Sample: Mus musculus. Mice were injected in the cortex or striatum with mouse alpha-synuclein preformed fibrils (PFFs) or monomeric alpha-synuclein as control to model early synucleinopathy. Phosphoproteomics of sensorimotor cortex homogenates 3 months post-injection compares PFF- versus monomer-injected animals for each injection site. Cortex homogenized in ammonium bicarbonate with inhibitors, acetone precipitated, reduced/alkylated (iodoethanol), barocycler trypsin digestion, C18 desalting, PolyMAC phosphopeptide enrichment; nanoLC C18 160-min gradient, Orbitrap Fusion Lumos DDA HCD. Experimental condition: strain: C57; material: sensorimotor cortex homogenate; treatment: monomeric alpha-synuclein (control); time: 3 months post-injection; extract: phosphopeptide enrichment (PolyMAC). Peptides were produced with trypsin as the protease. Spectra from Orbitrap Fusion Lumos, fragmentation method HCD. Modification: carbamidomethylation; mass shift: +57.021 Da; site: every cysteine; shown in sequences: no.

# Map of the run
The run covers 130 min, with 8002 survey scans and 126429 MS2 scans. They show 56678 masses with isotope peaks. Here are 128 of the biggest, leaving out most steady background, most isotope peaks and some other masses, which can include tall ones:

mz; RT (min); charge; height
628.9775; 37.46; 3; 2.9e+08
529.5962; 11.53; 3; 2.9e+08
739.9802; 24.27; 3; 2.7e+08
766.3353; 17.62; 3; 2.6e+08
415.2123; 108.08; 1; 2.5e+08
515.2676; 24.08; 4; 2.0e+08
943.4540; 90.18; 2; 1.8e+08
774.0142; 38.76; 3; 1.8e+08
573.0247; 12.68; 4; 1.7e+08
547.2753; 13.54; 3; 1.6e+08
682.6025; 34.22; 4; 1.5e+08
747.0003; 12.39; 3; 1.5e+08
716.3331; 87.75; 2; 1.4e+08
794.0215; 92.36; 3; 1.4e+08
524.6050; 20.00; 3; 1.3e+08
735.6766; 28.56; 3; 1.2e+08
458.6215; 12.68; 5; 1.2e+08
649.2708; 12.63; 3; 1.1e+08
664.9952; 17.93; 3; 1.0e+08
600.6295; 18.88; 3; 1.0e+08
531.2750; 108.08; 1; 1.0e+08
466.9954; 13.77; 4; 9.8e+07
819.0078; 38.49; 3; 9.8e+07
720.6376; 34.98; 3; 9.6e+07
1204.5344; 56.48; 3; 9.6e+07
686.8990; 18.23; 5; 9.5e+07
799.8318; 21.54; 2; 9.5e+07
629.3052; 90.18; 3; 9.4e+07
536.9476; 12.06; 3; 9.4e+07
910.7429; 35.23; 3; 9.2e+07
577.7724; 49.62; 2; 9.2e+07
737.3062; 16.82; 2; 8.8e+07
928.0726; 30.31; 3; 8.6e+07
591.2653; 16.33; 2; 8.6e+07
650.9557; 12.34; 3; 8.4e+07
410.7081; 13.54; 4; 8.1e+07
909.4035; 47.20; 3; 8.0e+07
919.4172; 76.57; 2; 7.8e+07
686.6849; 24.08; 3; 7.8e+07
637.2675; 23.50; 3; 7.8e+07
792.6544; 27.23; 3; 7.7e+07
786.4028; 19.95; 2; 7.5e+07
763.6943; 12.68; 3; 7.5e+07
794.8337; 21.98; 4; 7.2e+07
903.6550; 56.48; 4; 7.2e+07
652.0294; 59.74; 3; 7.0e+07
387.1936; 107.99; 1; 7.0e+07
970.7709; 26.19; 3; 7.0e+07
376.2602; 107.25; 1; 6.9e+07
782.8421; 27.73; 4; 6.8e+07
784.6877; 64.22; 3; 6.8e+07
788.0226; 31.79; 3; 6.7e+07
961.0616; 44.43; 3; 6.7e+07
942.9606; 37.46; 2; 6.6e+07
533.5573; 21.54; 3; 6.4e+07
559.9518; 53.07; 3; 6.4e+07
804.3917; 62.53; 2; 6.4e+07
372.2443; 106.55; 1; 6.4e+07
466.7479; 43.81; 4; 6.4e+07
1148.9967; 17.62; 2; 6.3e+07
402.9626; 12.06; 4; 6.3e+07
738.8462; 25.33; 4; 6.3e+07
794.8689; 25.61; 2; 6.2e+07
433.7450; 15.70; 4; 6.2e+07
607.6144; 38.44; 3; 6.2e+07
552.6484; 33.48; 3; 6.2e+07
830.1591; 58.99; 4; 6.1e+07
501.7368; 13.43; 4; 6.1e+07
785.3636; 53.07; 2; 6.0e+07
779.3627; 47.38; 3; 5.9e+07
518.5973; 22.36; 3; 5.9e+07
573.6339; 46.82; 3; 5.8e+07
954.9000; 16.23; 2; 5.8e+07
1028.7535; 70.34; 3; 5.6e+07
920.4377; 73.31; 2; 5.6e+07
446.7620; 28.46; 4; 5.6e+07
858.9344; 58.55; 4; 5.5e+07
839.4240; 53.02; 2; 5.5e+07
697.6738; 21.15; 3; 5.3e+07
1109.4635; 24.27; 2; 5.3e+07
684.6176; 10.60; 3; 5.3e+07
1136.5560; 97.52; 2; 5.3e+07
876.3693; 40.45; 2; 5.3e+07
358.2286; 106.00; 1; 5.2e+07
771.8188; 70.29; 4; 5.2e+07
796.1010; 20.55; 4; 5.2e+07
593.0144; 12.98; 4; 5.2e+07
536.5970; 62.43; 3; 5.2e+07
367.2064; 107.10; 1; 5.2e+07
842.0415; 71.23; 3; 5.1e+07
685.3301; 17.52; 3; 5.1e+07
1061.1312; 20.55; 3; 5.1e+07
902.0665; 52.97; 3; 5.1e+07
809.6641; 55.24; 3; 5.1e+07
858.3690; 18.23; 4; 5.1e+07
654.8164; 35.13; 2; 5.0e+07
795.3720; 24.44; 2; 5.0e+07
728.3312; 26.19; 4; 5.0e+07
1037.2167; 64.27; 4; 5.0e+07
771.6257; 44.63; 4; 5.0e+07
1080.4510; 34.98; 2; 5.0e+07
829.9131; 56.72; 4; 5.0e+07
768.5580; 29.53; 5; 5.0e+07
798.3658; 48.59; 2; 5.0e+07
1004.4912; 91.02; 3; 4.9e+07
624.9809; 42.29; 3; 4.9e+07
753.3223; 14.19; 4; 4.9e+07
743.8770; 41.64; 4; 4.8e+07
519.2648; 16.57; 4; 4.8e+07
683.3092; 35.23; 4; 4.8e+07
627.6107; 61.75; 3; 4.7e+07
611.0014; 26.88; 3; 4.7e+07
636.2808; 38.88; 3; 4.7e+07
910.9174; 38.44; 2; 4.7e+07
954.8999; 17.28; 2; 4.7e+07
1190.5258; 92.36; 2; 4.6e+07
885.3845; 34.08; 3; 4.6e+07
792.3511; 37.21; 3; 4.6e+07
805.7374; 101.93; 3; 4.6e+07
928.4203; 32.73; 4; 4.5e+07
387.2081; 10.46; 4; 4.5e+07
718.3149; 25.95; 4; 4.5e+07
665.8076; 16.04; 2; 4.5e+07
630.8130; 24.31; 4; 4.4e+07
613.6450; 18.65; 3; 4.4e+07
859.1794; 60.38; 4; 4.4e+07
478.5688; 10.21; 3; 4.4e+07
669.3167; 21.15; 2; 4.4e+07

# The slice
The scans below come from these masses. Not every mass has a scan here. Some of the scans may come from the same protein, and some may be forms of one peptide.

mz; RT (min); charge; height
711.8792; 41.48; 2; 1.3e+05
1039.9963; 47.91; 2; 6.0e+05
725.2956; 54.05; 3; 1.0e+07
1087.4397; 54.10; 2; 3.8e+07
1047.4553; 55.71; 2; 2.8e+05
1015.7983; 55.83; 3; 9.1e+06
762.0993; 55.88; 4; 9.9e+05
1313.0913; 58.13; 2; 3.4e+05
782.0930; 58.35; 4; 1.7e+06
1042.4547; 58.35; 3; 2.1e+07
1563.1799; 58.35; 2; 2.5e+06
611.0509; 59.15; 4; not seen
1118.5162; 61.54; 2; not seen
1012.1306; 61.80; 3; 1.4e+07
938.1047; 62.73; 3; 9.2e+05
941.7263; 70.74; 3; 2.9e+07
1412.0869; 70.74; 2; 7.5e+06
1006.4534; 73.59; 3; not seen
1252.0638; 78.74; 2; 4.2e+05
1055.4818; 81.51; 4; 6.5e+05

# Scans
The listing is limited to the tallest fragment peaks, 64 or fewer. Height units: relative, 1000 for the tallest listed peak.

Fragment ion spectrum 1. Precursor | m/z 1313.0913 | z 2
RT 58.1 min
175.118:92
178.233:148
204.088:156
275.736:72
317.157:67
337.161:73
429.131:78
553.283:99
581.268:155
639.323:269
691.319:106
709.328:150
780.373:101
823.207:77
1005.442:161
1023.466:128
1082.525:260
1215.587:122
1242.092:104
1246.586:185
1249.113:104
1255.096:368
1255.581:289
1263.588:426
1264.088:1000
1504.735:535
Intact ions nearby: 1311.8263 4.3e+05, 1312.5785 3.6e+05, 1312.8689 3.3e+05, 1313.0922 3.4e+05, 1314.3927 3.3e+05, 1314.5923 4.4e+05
Fragment assignments:
| m/z | ion |
|---|---|
| 175.118 | y1 |
| 639.323 | y5 |
| 1082.525 | y10 |
| 1504.735 | y14 |
| 581.268 | b6 |
| 709.328 | b7 |
| 691.319 | b7-H2O |
| 1264.088 | prec-H3PO4²⁺ |
| 337.161 | internal-AHQ |
Putative peptide: ETAAAHQASSS(+79.97)PPIDAATAEPYGFR - tentative, 60%; alternatively ETAAAHQAS(+79.97)SSPPIDAATAEPYGFR - doubtful, 20%; alternatively ETAAAHQASS(+79.97)SPPIDAATAEPYGFR - doubtful, 10%
Too few site-determining ions to place the modification firmly.

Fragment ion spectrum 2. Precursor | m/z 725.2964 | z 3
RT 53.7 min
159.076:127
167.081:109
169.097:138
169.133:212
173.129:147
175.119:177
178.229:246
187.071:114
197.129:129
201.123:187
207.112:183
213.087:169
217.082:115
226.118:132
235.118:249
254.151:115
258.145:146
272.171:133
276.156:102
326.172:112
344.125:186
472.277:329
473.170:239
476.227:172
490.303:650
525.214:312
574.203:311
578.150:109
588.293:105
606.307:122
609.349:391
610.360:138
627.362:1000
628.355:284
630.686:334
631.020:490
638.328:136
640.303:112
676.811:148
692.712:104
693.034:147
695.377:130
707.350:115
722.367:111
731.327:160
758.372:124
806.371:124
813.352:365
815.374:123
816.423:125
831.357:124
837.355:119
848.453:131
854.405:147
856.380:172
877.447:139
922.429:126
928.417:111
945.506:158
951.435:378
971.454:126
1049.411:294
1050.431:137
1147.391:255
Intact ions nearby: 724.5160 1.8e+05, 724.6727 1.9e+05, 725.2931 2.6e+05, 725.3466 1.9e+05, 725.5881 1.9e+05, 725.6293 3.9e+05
Fragment assignments:
| m/z | ion |
|---|---|
| 276.156 | y2 |
| 472.277 | y4 |
| 1147.391 | y9 |
| 574.203 | y9²⁺ |
| 159.076 | b2 |
| 831.357 | b8 |
| 928.417 | b9 |
| 258.145 | y2-H2O |
| 1049.411 | y9-H3PO4 |
| 525.214 | y9-H3PO4²⁺ |
| 254.151 | b3-H2O |
| 813.352 | b8-H2O |
| 326.172 | internal-EPV |
| 344.125 | internal-PMD |
| 473.170 | internal-PMDE |
Putative peptide: ASLSPMDEPVPDS(+79.97)ES(+79.97)PVEK - fairly confident, 90%

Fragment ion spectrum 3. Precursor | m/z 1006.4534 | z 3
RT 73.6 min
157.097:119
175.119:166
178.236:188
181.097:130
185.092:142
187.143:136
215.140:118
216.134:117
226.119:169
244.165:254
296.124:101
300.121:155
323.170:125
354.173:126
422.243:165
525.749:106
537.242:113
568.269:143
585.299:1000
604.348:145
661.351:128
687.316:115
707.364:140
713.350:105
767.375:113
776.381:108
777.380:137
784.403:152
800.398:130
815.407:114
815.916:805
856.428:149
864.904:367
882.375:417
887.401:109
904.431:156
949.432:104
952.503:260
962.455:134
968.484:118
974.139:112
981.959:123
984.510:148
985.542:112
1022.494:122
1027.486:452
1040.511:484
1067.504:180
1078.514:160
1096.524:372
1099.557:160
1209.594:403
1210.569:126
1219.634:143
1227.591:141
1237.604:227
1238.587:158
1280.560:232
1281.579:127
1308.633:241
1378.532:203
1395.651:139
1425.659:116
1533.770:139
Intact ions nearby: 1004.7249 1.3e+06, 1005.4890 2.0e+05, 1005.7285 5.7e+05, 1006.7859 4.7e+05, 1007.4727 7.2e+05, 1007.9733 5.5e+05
Fragment assignments:
| m/z | ion |
|---|---|
| 661.351 | y5 |
| 776.381 | y6 |
| 904.431 | y7 |
| 1067.504 | y8 |
| 1237.604 | y10 |
| 713.350 | y12²⁺ |
| 1378.532 | b12 |
| 887.401 | y7-NH3 |
| 525.749 | y8-NH3²⁺ |
| 962.455 | y17-NH3²⁺ |
| 882.375 | b8-H3PO4 |
| 1078.514 | b10-H3PO4 |
| 1280.560 | b12-H3PO4 |
Putative peptide: (-17.03)-QGFPDRES(+79.97)PVSDLTSTGLYQDKQEEK - fairly confident, 85%

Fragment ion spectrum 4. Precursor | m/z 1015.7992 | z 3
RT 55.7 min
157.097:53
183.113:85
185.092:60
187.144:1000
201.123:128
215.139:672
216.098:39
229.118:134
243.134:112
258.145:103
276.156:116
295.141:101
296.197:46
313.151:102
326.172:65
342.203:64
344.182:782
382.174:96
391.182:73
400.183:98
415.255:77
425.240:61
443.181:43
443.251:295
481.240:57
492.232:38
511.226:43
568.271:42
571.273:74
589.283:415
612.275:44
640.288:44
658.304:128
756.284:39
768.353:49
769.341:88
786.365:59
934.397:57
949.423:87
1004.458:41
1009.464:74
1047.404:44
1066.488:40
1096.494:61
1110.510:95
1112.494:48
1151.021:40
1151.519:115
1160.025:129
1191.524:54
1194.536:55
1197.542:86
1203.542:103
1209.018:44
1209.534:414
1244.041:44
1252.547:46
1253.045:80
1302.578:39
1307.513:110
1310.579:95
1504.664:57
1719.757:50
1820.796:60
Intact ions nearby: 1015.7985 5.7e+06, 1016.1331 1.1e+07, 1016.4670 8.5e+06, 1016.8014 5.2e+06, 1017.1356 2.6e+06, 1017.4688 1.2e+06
Fragment assignments:
| m/z | ion |
|---|---|
| 276.156 | y2 |
| 391.182 | y3 |
| 492.232 | y4 |
| 589.283 | y5 |
| 756.284 | y6 |
| 1047.404 | y8 |
| 1307.513 | y10 |
| 1209.018 | y22²⁺ |
| 215.139 | b2 |
| 344.182 | b3 |
| 443.251 | b4 |
| 258.145 | y2-H2O |
| 571.273 | y5-H2O |
| 658.304 | y6-H3PO4 |
| 786.365 | y7-H3PO4 |
| 949.423 | y8-H3PO4 |
| 1112.494 | y9-H3PO4 |
| 1209.534 | y10-H3PO4 |
| 1310.579 | y11-H3PO4 |
| 1504.664 | y13-H3PO4 |
| 1719.757 | y16-H3PO4 |
| 1820.796 | y17-H3PO4 |
| 1160.025 | y22-H3PO4²⁺ |
| 1203.542 | y23-H3PO4²⁺ |
| 326.172 | b3-H2O |
| 425.240 | b4-H2O |
| 187.144 | a2 |
| 415.255 | a4 |
| 157.097 | internal-SP-CO |
| 183.113 | internal-VT-H2O |
| 185.092 | internal-SP |
| 201.123 | internal-VT |
| 216.098 | internal-SQ |
| 229.118 | internal-EV |
| 243.134 | internal-LE |
| 295.141 | internal-PSQ-H2O |
| 313.151 | internal-PSQ |
| 342.203 | internal-LEV |
| 400.183 | internal-SPSQ |
| 443.181 | internal-PTDE |
Putative peptide: TLEVVSPSQSVTGSAGHTPYYQS(+79.97)PTDEK - confident, 99%

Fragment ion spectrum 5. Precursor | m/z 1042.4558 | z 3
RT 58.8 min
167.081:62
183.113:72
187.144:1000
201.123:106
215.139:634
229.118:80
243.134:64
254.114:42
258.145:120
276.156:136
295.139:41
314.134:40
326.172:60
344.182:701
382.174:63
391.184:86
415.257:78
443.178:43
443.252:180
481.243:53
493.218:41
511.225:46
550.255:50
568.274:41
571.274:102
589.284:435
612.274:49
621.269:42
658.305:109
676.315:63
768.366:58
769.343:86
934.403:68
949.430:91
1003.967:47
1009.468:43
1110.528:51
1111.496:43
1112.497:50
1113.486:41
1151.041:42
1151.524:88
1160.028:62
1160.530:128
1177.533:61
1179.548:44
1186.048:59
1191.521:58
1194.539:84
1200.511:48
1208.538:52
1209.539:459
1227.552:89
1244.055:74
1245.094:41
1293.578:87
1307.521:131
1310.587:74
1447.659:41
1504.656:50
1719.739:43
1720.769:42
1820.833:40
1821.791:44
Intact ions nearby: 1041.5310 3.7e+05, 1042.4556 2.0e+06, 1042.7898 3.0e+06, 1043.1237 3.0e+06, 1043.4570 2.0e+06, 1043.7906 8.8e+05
Compared with scan 4, the neutral mass is about 79.97 Da heavier. The peaks in common include scan 4's b2, b3, b4, y2, y3, y5 and y10.
Fragment assignments:
| m/z | ion |
|---|---|
| 276.156 | y2 |
| 391.184 | y3 |
| 589.284 | y5 |
| 1307.521 | y10 |
| 215.139 | b2 |
| 344.182 | b3 |
| 443.252 | b4 |
| 258.145 | y2-H2O |
| 571.274 | y5-H2O |
| 658.305 | y6-H3PO4 |
| 949.430 | y8-H3PO4 |
| 1112.497 | y9-H3PO4 |
| 1209.539 | y10-H3PO4 |
| 1310.587 | y11-H3PO4 |
| 1447.659 | y12-H3PO4 |
| 1003.967 | y19-H3PO4²⁺ |
| 1111.496 | y21-H3PO4²⁺ |
| 1160.028 | y22-H3PO4²⁺ |
| 1200.511 | y22-NH3²⁺ |
| 326.172 | b3-H2O |
| 187.144 | a2 |
| 415.257 | a4 |
| 183.113 | internal-VT-H2O |
| 201.123 | internal-VT |
| 229.118 | internal-EV |
| 243.134 | internal-LE |
| 314.134 | internal-PTD |
| 443.178 | internal-PTDE |
| 1160.530 | y22-H3PO4²⁺ 13C |
Putative peptide: TLEVVS(+79.97)PSQSVTGSAGHTPYYQS(+79.97)PTDEK - confident, 98%

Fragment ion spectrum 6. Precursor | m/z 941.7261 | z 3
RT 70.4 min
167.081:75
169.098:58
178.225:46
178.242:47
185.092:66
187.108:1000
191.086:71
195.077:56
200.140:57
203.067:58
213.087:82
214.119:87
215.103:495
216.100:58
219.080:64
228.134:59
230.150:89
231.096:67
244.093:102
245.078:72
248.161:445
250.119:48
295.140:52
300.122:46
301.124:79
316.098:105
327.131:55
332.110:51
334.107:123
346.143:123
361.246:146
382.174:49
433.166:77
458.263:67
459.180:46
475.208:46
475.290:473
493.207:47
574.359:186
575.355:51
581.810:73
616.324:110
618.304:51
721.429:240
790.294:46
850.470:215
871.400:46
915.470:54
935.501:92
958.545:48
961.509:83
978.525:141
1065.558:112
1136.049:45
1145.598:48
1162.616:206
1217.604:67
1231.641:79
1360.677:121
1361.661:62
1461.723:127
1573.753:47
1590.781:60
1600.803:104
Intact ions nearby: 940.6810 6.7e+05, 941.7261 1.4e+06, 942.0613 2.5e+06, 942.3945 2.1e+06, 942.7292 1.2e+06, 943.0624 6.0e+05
Fragment assignments:
| m/z | ion |
|---|---|
| 248.161 | y2 |
| 361.246 | y3 |
| 475.290 | y4 |
| 574.359 | y5 |
| 721.429 | y6 |
| 850.470 | y7 |
| 978.525 | y8 |
| 1065.558 | y9 |
| 1162.616 | y10 |
| 581.810 | y10²⁺ |
| 215.103 | b2 |
| 346.143 | b3 |
| 230.150 | y2-H2O |
| 458.263 | y4-NH3 |
| 961.509 | y8-NH3 |
| 1145.598 | y10-NH3 |
| 1231.641 | y11-H3PO4 |
| 616.324 | y11-H3PO4²⁺ |
| 1360.677 | y12-H3PO4 |
| 1461.723 | y13-H3PO4 |
| 1590.781 | y14-H3PO4 |
| 187.108 | a2 |
| 167.081 | internal-PS-H2O |
| 185.092 | internal-PS |
| 191.086 | internal-MS-CO |
| 200.140 | internal-NI-CO |
| 203.067 | internal-SD |
| 213.087 | internal-ET-H2O |
| 214.119 | internal-VN |
| 216.100 | internal-TN |
| 219.080 | internal-MS |
| 228.134 | internal-NI |
| 231.096 | internal-ET |
| 244.093 | internal-NE |
| 245.078 | internal-DE |
| 316.098 | internal-MSD-H2O |
| 332.110 | internal-SDE |
| 334.107 | internal-MSD |
Putative peptide: DVMSDETNNEETES(+79.97)PSQEFVNITK - confident, 98%

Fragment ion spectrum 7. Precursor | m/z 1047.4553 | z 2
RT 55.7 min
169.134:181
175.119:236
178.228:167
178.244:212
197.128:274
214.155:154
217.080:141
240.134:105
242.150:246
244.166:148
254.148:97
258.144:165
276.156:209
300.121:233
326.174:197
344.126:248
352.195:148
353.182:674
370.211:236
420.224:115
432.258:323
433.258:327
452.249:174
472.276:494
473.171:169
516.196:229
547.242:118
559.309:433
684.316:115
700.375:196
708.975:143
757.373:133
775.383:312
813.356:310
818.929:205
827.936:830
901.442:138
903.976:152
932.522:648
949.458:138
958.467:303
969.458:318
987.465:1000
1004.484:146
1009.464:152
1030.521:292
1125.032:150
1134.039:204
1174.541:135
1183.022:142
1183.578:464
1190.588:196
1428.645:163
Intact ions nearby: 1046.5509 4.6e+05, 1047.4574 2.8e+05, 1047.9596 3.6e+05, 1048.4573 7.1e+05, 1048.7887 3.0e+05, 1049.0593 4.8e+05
Fragment assignments:
| m/z | ion |
|---|---|
| 276.156 | y2 |
| 472.276 | y4 |
| 559.309 | y5 |
| 775.383 | y7 |
| 987.465 | y9 |
| 1183.578 | y11 |
| 258.144 | y2-H2O |
| 757.373 | y7-H2O |
| 969.458 | y9-H2O |
| 254.148 | b3-H2O |
| 1009.464 | b10-H3PO4 |
| 244.166 | a3 |
| 300.121 | internal-PDS |
| 326.174 | internal-EPV |
| 344.126 | internal-PMD |
| 473.171 | internal-PMDE |
| 516.196 | internal-PDSES |
Putative peptide: ASLS(+79.97)PMDEPVPDSESPVEK - fairly confident, 85%

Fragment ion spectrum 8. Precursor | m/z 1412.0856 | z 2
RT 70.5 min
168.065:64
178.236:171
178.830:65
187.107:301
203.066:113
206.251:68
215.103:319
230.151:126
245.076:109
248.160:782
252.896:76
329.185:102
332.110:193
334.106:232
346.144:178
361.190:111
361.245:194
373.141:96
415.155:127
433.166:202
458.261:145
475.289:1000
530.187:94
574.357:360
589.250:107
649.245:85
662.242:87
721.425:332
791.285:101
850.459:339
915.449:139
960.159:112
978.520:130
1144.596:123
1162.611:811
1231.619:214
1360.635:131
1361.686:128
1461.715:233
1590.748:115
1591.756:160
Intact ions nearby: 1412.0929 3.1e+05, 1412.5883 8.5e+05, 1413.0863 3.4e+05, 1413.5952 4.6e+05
The same neutral mass as scan 6, in a different charge state and at about the same time. Recurring here: that scan's y2, y3, y4, y5, y6, y7, y8 and y10.
Fragment assignments:
| m/z | ion |
|---|---|
| 248.160 | y2 |
| 361.245 | y3 |
| 475.289 | y4 |
| 574.357 | y5 |
| 721.425 | y6 |
| 850.459 | y7 |
| 978.520 | y8 |
| 1162.611 | y10 |
| 215.103 | b2 |
| 346.144 | b3 |
| 230.151 | y2-H2O |
| 458.261 | y4-NH3 |
| 1144.596 | y10-H2O |
| 1461.715 | y13-H3PO4 |
| 530.187 | b5-H2O |
| 187.107 | a2 |
| 203.066 | internal-SD |
| 245.076 | internal-DE |
| 329.185 | internal-NIT |
| 332.110 | internal-SDE |
| 334.106 | internal-MSD |
| 361.190 | internal-FVN |
Putative peptide: DVMSDETNNEETES(+79.97)PSQEFVNITK - fairly confident, 95%

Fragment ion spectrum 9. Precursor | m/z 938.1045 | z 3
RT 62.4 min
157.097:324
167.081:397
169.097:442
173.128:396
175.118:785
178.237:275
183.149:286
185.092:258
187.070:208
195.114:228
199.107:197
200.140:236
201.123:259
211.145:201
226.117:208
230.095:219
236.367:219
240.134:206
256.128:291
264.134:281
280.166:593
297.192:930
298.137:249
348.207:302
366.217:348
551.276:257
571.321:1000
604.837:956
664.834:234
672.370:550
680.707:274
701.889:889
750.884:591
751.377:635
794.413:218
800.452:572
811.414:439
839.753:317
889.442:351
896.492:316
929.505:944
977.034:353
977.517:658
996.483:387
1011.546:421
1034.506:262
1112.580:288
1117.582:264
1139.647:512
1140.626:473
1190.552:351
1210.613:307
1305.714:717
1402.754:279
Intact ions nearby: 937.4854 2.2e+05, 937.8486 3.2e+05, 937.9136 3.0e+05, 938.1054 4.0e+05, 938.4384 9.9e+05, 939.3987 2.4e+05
Fragment assignments:
| m/z | ion |
|---|---|
| 175.118 | y1 |
| 571.321 | y5 |
| 672.370 | y6 |
| 800.452 | y7 |
| 929.505 | y8 |
| 1139.647 | y10 |
| 750.884 | y13²⁺ |
| 201.123 | b2 |
| 604.837 | y11-H3PO4²⁺ |
| 1305.714 | y12-H3PO4 |
| 1402.754 | y13-H3PO4 |
| 701.889 | y13-H3PO4²⁺ |
| 280.166 | b3-H2O |
| 173.128 | a2 |
| 157.097 | internal-SP-CO |
| 167.081 | internal-SP-H2O |
| 169.097 | internal-PA |
| 183.149 | internal-PI-CO |
| 185.092 | internal-SP |
| 187.070 | internal-GE |
| 195.114 | internal-PP |
| 199.107 | internal-TP |
| 200.140 | internal-AK |
| 211.145 | internal-PI |
| 256.128 | internal-SPA |
| 297.192 | internal-PAK |
Putative peptide: LSPAKS(+79.97)PSLSPS(+79.97)PPS(+79.97)PIEKTPLGER - doubtful, 25%; alternatively LSPAKS(+79.97)PSLS(+79.97)PSPPS(+79.97)PIEKTPLGER - doubtful, 25%; alternatively LSPAKSPSLS(+79.97)PS(+79.97)PPS(+79.97)PIEKTPLGER - doubtful, 15%; alternatively LSPAKSPS(+79.97)LSPS(+79.97)PPS(+79.97)PIEKTPLGER - doubtful, 5%
Too few site-determining ions to place the modification firmly.

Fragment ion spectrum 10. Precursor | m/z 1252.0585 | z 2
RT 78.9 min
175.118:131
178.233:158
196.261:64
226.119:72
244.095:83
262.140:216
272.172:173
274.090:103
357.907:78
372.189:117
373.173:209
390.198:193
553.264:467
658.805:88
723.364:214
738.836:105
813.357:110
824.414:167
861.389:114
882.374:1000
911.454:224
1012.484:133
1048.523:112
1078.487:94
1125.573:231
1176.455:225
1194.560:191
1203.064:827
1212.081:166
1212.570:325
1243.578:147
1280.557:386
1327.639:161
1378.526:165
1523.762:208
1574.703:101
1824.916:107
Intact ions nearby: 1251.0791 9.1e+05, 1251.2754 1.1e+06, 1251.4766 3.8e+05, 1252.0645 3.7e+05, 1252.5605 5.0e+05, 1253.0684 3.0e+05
Relative to scan 3, the neutral mass is about 514.24 Da lighter. Shared peaks include scan 3's b12. Shifted by that mass: scan 3's y6 to 262.140 (y2 here), y7 to 390.198 (y3 here), y8 to 553.264 (y4 here), y10 to 723.364 (y6 here).
Fragment assignments:
| m/z | ion |
|---|---|
| 262.140 | y2 |
| 390.198 | y3 |
| 553.264 | y4 |
| 723.364 | y6 |
| 824.414 | y7 |
| 911.454 | y8 |
| 1012.484 | y9 |
| 1125.573 | y10 |
| 1327.639 | y12 |
| 1523.762 | y14 |
| 813.357 | b7 |
| 1176.455 | b10 |
| 1378.526 | b12 |
| 372.189 | y3-H2O |
| 373.173 | y3-NH3 |
| 882.374 | b8-H3PO4 |
| 1078.487 | b10-H3PO4 |
| 1280.557 | b12-H3PO4 |
| 1203.064 | prec-H3PO4²⁺ |
| 244.095 | internal-QD |
Putative peptide: (-17.03)-QGFPDRES(+79.97)PVSDLTSTGLYQDK - confident, 99%

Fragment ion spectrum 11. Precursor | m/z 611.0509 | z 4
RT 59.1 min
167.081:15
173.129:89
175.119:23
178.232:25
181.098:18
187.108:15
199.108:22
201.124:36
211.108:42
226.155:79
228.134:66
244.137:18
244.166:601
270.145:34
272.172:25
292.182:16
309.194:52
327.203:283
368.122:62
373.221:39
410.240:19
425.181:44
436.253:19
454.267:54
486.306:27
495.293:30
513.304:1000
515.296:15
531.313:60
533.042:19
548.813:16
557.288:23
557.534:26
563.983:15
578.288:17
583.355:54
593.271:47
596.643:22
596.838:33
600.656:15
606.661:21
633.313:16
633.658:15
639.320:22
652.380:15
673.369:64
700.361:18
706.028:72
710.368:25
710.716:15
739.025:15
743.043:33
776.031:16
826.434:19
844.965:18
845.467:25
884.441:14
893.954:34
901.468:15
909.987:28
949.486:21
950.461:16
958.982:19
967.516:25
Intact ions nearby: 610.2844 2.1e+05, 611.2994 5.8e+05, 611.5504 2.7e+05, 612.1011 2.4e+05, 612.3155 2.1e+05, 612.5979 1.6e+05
Fragment assignments:
| m/z | ion |
|---|---|
| 175.119 | y1 |
| 272.172 | y2 |
| 373.221 | y3 |
| 486.306 | y4 |
| 583.355 | y5 |
| 292.182 | y5²⁺ |
| 228.134 | b2 |
| 557.288 | b5 |
| 652.380 | y6-H3PO4 |
| 596.838 | y11-H3PO4²⁺ |
| 893.954 | y16-H3PO4²⁺ |
| 211.108 | b2-NH3 |
| 410.240 | b4-H2O |
| 967.516 | b9-NH3 |
Putative peptide: VQSLEGEKLS(+79.97)PKSDIS(+79.97)PLTPR - leaning, 75%; alternatively VQS(+79.97)LEGEKLSPKSDIS(+79.97)PLTPR - doubtful, 5%; alternatively VQSLEGEKLS(+79.97)PKS(+79.97)DISPLTPR - doubtful, 5%
Too few site-determining ions to place the modification firmly.

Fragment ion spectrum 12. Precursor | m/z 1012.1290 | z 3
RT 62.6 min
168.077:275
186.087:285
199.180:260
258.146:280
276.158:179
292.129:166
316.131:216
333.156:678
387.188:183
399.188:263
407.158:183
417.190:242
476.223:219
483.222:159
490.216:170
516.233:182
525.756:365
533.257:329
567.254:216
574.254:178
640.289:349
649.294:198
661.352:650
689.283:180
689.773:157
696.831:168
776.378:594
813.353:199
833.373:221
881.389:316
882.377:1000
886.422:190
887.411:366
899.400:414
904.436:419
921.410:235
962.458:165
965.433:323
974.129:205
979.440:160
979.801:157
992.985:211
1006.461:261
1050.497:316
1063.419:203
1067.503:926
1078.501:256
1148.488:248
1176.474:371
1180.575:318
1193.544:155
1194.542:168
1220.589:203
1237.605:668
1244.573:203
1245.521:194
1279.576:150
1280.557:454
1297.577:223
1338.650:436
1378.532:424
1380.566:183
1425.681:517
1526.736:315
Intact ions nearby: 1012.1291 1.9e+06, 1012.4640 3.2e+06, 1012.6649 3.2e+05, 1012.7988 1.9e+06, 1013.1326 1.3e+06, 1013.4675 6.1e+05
Relative to scan 3, this peptide measures about 17.03 Da heavier. Shared peaks include that scan's y5, y6, y7, y8 and y10.
Fragment assignments:
| m/z | ion |
|---|---|
| 276.158 | y2 |
| 533.257 | y4 |
| 661.352 | y5 |
| 776.378 | y6 |
| 904.436 | y7 |
| 1067.503 | y8 |
| 1180.575 | y9 |
| 1237.605 | y10 |
| 1338.650 | y11 |
| 1425.681 | y12 |
| 1526.736 | y13 |
| 186.087 | b2 |
| 333.156 | b3 |
| 258.146 | y2-H2O |
| 387.188 | y3-H2O |
| 516.233 | y4-NH3 |
| 886.422 | y7-H2O |
| 887.411 | y7-NH3 |
| 1220.589 | y10-NH3 |
| 962.458 | y17-NH3²⁺ |
| 168.077 | b2-H2O |
| 316.131 | b3-NH3 |
| 813.353 | b7-NH3 |
| 1176.474 | b10-NH3 |
| 1297.577 | b12-H3PO4 |
| 1378.532 | b12-NH3 |
| 649.294 | b12-H3PO4²⁺ |
| 689.283 | b12-H2O²⁺ |
| 689.773 | b12-NH3²⁺ |
| 1006.461 | prec-NH3³⁺ |
| 292.129 | internal-YQ |
| 399.188 | internal-PVSD |
| 407.158 | internal-YQD |
Putative peptide: QGFPDRES(+79.97)PVSDLTSTGLYQDKQEEK - fairly confident, 95%

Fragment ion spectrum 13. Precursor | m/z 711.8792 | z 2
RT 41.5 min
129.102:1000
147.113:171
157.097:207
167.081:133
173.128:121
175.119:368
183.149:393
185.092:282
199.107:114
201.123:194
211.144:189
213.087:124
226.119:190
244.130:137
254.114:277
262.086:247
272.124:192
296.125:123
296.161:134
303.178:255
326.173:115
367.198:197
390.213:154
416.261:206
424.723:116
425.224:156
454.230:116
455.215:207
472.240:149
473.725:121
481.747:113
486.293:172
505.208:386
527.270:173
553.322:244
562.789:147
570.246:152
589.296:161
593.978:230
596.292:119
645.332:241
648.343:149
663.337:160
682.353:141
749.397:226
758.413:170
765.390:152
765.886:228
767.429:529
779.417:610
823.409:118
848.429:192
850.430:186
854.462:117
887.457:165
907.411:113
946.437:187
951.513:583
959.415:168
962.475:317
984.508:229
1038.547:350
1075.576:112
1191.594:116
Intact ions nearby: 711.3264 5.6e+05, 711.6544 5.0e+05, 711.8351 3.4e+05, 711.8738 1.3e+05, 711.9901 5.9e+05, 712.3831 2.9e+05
Fragment assignments:
| m/z | ion |
|---|---|
| 147.113 | y1 |
| 486.293 | y4 |
| 767.429 | y7 |
| 854.462 | y8 |
| 951.513 | y9 |
| 1038.547 | y10 |
| 185.092 | b2 |
| 272.124 | b3 |
| 472.240 | b5 |
| 850.430 | b9 |
| 129.102 | y1-H2O |
| 167.081 | b2-H2O |
| 254.114 | b3-H2O |
| 367.198 | b4-H2O |
| 454.230 | b5-H2O |
| 157.097 | a2 |
| 244.130 | a3 |
Putative peptide: SPSLSPSPPSPIEK - confident, 99%

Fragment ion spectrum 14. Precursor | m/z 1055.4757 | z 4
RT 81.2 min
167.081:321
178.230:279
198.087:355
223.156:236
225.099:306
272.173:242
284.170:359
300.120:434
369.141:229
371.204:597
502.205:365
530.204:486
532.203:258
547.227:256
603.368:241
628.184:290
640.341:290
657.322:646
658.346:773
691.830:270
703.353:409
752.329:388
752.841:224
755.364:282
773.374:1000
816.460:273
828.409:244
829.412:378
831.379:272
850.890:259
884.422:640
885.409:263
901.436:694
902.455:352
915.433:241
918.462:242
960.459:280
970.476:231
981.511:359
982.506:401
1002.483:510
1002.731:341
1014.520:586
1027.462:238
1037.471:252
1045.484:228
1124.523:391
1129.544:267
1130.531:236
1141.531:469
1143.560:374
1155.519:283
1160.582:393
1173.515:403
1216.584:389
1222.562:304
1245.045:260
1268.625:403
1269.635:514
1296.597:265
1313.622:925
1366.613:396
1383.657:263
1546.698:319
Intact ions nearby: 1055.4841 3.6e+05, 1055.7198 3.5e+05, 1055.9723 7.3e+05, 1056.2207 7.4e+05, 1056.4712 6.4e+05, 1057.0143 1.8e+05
Fragment assignments:
| m/z | ion |
|---|---|
| 284.170 | y2 |
| 371.204 | y3 |
| 658.346 | y6 |
| 773.374 | y7 |
| 901.436 | y8 |
| 1014.520 | y9 |
| 1129.544 | y10 |
| 1216.584 | y11 |
| 1313.622 | y12 |
| 657.322 | y12²⁺ |
| 1383.657 | b13 |
| 640.341 | y6-H2O |
| 755.364 | y7-H2O |
| 884.422 | y8-NH3 |
| 1296.597 | y12-NH3 |
| 691.830 | y13-H3PO4²⁺ |
| 198.087 | b2-H3PO4 |
| 547.227 | b5-H3PO4 |
| 628.184 | b5-NH3 |
| 915.433 | b9-H3PO4 |
| 1366.613 | b13-NH3 |
| 752.329 | b14-NH3²⁺ |
| 1222.562 | b23-NH3²⁺ |
| 225.099 | internal-SH |
| 300.120 | internal-PSD |
Putative peptide: QS(+79.97)PDHPTLGASVLHITENGPTEVDYS(+79.97)PSDIQDSSLSHK - tentative, 60%; alternatively QS(+79.97)PDHPTLGAS(+79.97)VLHITENGPTEVDYSPSDIQDSSLSHK - doubtful, 10%
Too few site-determining ions to place the modification firmly.

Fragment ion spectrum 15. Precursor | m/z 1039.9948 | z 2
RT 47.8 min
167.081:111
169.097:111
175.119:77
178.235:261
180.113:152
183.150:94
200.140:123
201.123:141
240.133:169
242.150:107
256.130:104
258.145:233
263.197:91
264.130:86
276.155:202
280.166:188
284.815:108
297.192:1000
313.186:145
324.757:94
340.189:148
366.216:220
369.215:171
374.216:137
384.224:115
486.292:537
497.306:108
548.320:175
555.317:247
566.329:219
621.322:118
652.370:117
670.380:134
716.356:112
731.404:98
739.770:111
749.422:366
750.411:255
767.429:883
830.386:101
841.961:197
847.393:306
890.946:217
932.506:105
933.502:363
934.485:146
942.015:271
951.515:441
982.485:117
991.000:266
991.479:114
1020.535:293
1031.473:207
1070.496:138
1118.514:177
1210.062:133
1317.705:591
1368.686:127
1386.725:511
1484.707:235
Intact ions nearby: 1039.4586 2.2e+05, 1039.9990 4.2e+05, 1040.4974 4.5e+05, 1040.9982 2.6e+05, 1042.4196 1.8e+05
Relative to scan 13, this peptide measures about 656.23 Da heavier. Recurring here: that scan's y4, y7 and y9.
Fragment assignments:
| m/z | ion |
|---|---|
| 276.155 | y2 |
| 486.292 | y4 |
| 670.380 | y6 |
| 767.429 | y7 |
| 951.515 | y9 |
| 1118.514 | y10 |
| 201.123 | b2 |
| 369.215 | b4 |
| 497.306 | b5 |
| 258.145 | y2-H2O |
| 555.317 | y5-H2O |
| 652.370 | y6-H2O |
| 749.422 | y7-H2O |
| 933.502 | y9-H2O |
| 934.485 | y9-NH3 |
| 1020.535 | y10-H3PO4 |
| 1317.705 | y13-H3PO4 |
| 1484.707 | y14-H3PO4 |
| 890.946 | y17-H3PO4²⁺ |
| 280.166 | b3-H2O |
| 566.329 | b6-H3PO4 |
| 750.411 | b8-H3PO4 |
| 830.386 | b8-H2O |
| 991.000 | prec-H3PO4²⁺ |
| 1031.473 | prec-NH3²⁺ |
| 169.097 | internal-PA |
| 200.140 | internal-AK |
| 256.130 | internal-SPA |
| 297.192 | internal-PAK |
| 340.189 | internal-PIE |
| 384.224 | internal-SPAK |
| 621.322 | internal-PPSPIE |
Putative peptide: LSPAKS(+79.97)PSLS(+79.97)PSPPSPIEK - leaning, 75%; alternatively LSPAKS(+79.97)PSLSPS(+79.97)PPSPIEK - doubtful, 20%; alternatively LSPAKS(+79.97)PSLSPSPPS(+79.97)PIEK - doubtful, 5%
Too few site-determining ions to place the modification firmly.

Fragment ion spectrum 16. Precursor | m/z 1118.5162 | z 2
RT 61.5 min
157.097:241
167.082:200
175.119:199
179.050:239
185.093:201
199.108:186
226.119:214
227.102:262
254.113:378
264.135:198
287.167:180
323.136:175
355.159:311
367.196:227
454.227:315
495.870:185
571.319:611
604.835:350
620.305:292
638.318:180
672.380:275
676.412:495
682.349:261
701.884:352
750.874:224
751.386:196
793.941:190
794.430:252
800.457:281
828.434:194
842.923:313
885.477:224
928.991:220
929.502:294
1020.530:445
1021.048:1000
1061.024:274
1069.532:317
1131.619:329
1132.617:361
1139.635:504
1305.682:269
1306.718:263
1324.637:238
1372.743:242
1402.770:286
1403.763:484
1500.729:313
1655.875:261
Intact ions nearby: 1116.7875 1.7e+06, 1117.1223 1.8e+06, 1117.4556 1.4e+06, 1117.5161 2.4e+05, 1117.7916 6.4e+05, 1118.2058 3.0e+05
Fragment assignments:
| m/z | ion |
|---|---|
| 175.119 | y1 |
| 571.319 | y5 |
| 672.380 | y6 |
| 800.457 | y7 |
| 929.502 | y8 |
| 1139.635 | y10 |
| 1500.729 | y13 |
| 750.874 | y13²⁺ |
| 842.923 | y15²⁺ |
| 185.093 | b2 |
| 604.835 | y11-H3PO4²⁺ |
| 1402.770 | y13-H3PO4 |
| 701.884 | y13-H3PO4²⁺ |
| 793.941 | y15-H3PO4²⁺ |
| 167.082 | b2-H2O |
| 254.113 | b3-H2O |
| 367.196 | b4-H2O |
| 454.227 | b5-H3PO4 |
| 638.318 | b7-H3PO4 |
| 157.097 | a2 |
| 1069.532 | prec-H3PO4²⁺ |
| 199.108 | internal-TP |
| 1403.763 | y13-H3PO4 13C |
Putative peptide: SPSLS(+79.97)PSPPS(+79.97)PIEKTPLGER - tentative, 55%; alternatively SPS(+79.97)LSPSPPS(+79.97)PIEKTPLGER - doubtful, 25%; alternatively S(+79.97)PSLSPSPPS(+79.97)PIEKTPLGER - doubtful, 10%; alternatively SPSLSPS(+79.97)PPS(+79.97)PIEKTPLGER - doubtful, 5%
Too few site-determining ions to place the modification firmly.

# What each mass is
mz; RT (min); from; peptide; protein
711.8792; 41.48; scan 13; SPSLSPSPPSPIEK; Map1b
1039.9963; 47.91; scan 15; LSPAKS(+79.97)PSLS(+79.97)PSPPSPIEK (site uncertain); Map1b
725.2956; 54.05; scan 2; ASLSPMDEPVPDS(+79.97)ES(+79.97)PVEK; Map1b
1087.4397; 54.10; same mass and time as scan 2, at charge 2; ASLSPMDEPVPDS(+79.97)ES(+79.97)PVEK; Map1b
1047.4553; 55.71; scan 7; ASLS(+79.97)PMDEPVPDSESPVEK; Map1b
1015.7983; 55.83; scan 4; TLEVVSPSQSVTGSAGHTPYYQS(+79.97)PTDEK; Map1b
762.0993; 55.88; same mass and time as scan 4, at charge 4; TLEVVSPSQSVTGSAGHTPYYQS(+79.97)PTDEK; Map1b
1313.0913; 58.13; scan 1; ETAAAHQASSS(+79.97)PPIDAATAEPYGFR (site uncertain); Map1b
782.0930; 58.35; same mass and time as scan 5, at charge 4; TLEVVS(+79.97)PSQSVTGSAGHTPYYQS(+79.97)PTDEK; Map1b
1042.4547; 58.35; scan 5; TLEVVS(+79.97)PSQSVTGSAGHTPYYQS(+79.97)PTDEK; Map1b
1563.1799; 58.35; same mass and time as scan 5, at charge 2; TLEVVS(+79.97)PSQSVTGSAGHTPYYQS(+79.97)PTDEK; Map1b
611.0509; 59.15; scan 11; VQSLEGEKLS(+79.97)PKSDIS(+79.97)PLTPR (site uncertain); Map1b
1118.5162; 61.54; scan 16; SPSLS(+79.97)PSPPS(+79.97)PIEKTPLGER (site uncertain); Map1b
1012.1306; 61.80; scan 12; QGFPDRES(+79.97)PVSDLTSTGLYQDKQEEK; Map1b
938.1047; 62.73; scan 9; LSPAKS(+79.97)PSLSPS(+79.97)PPS(+79.97)PIEKTPLGER (only a guess); Map1b, if the peptide is right
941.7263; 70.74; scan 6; DVMSDETNNEETES(+79.97)PSQEFVNITK; Map1b
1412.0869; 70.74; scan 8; DVMSDETNNEETES(+79.97)PSQEFVNITK; Map1b
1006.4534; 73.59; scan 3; (-17.03)-QGFPDRES(+79.97)PVSDLTSTGLYQDKQEEK; Map1b
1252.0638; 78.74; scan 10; (-17.03)-QGFPDRES(+79.97)PVSDLTSTGLYQDK; Map1b
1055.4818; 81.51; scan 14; QS(+79.97)PDHPTLGASVLHITENGPTEVDYS(+79.97)PSDIQDSSLSHK (uncertain); Map1b, if the peptide is right

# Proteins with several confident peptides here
- Scans 1, 2, 3, 4, 5, 6, 7, 8, 10, 11, 12, 13, 15 and 16: 10 peptides of Microtubule-associated protein 1B (Map1b, P14873). These scans cover residues 1138-1161, 1246-1270, 1312-1339, 1370-1388, 1431-1456, 1766-1786 and 1805-1829 of its 2464 residues. Scans 9 and 14 may belong here too.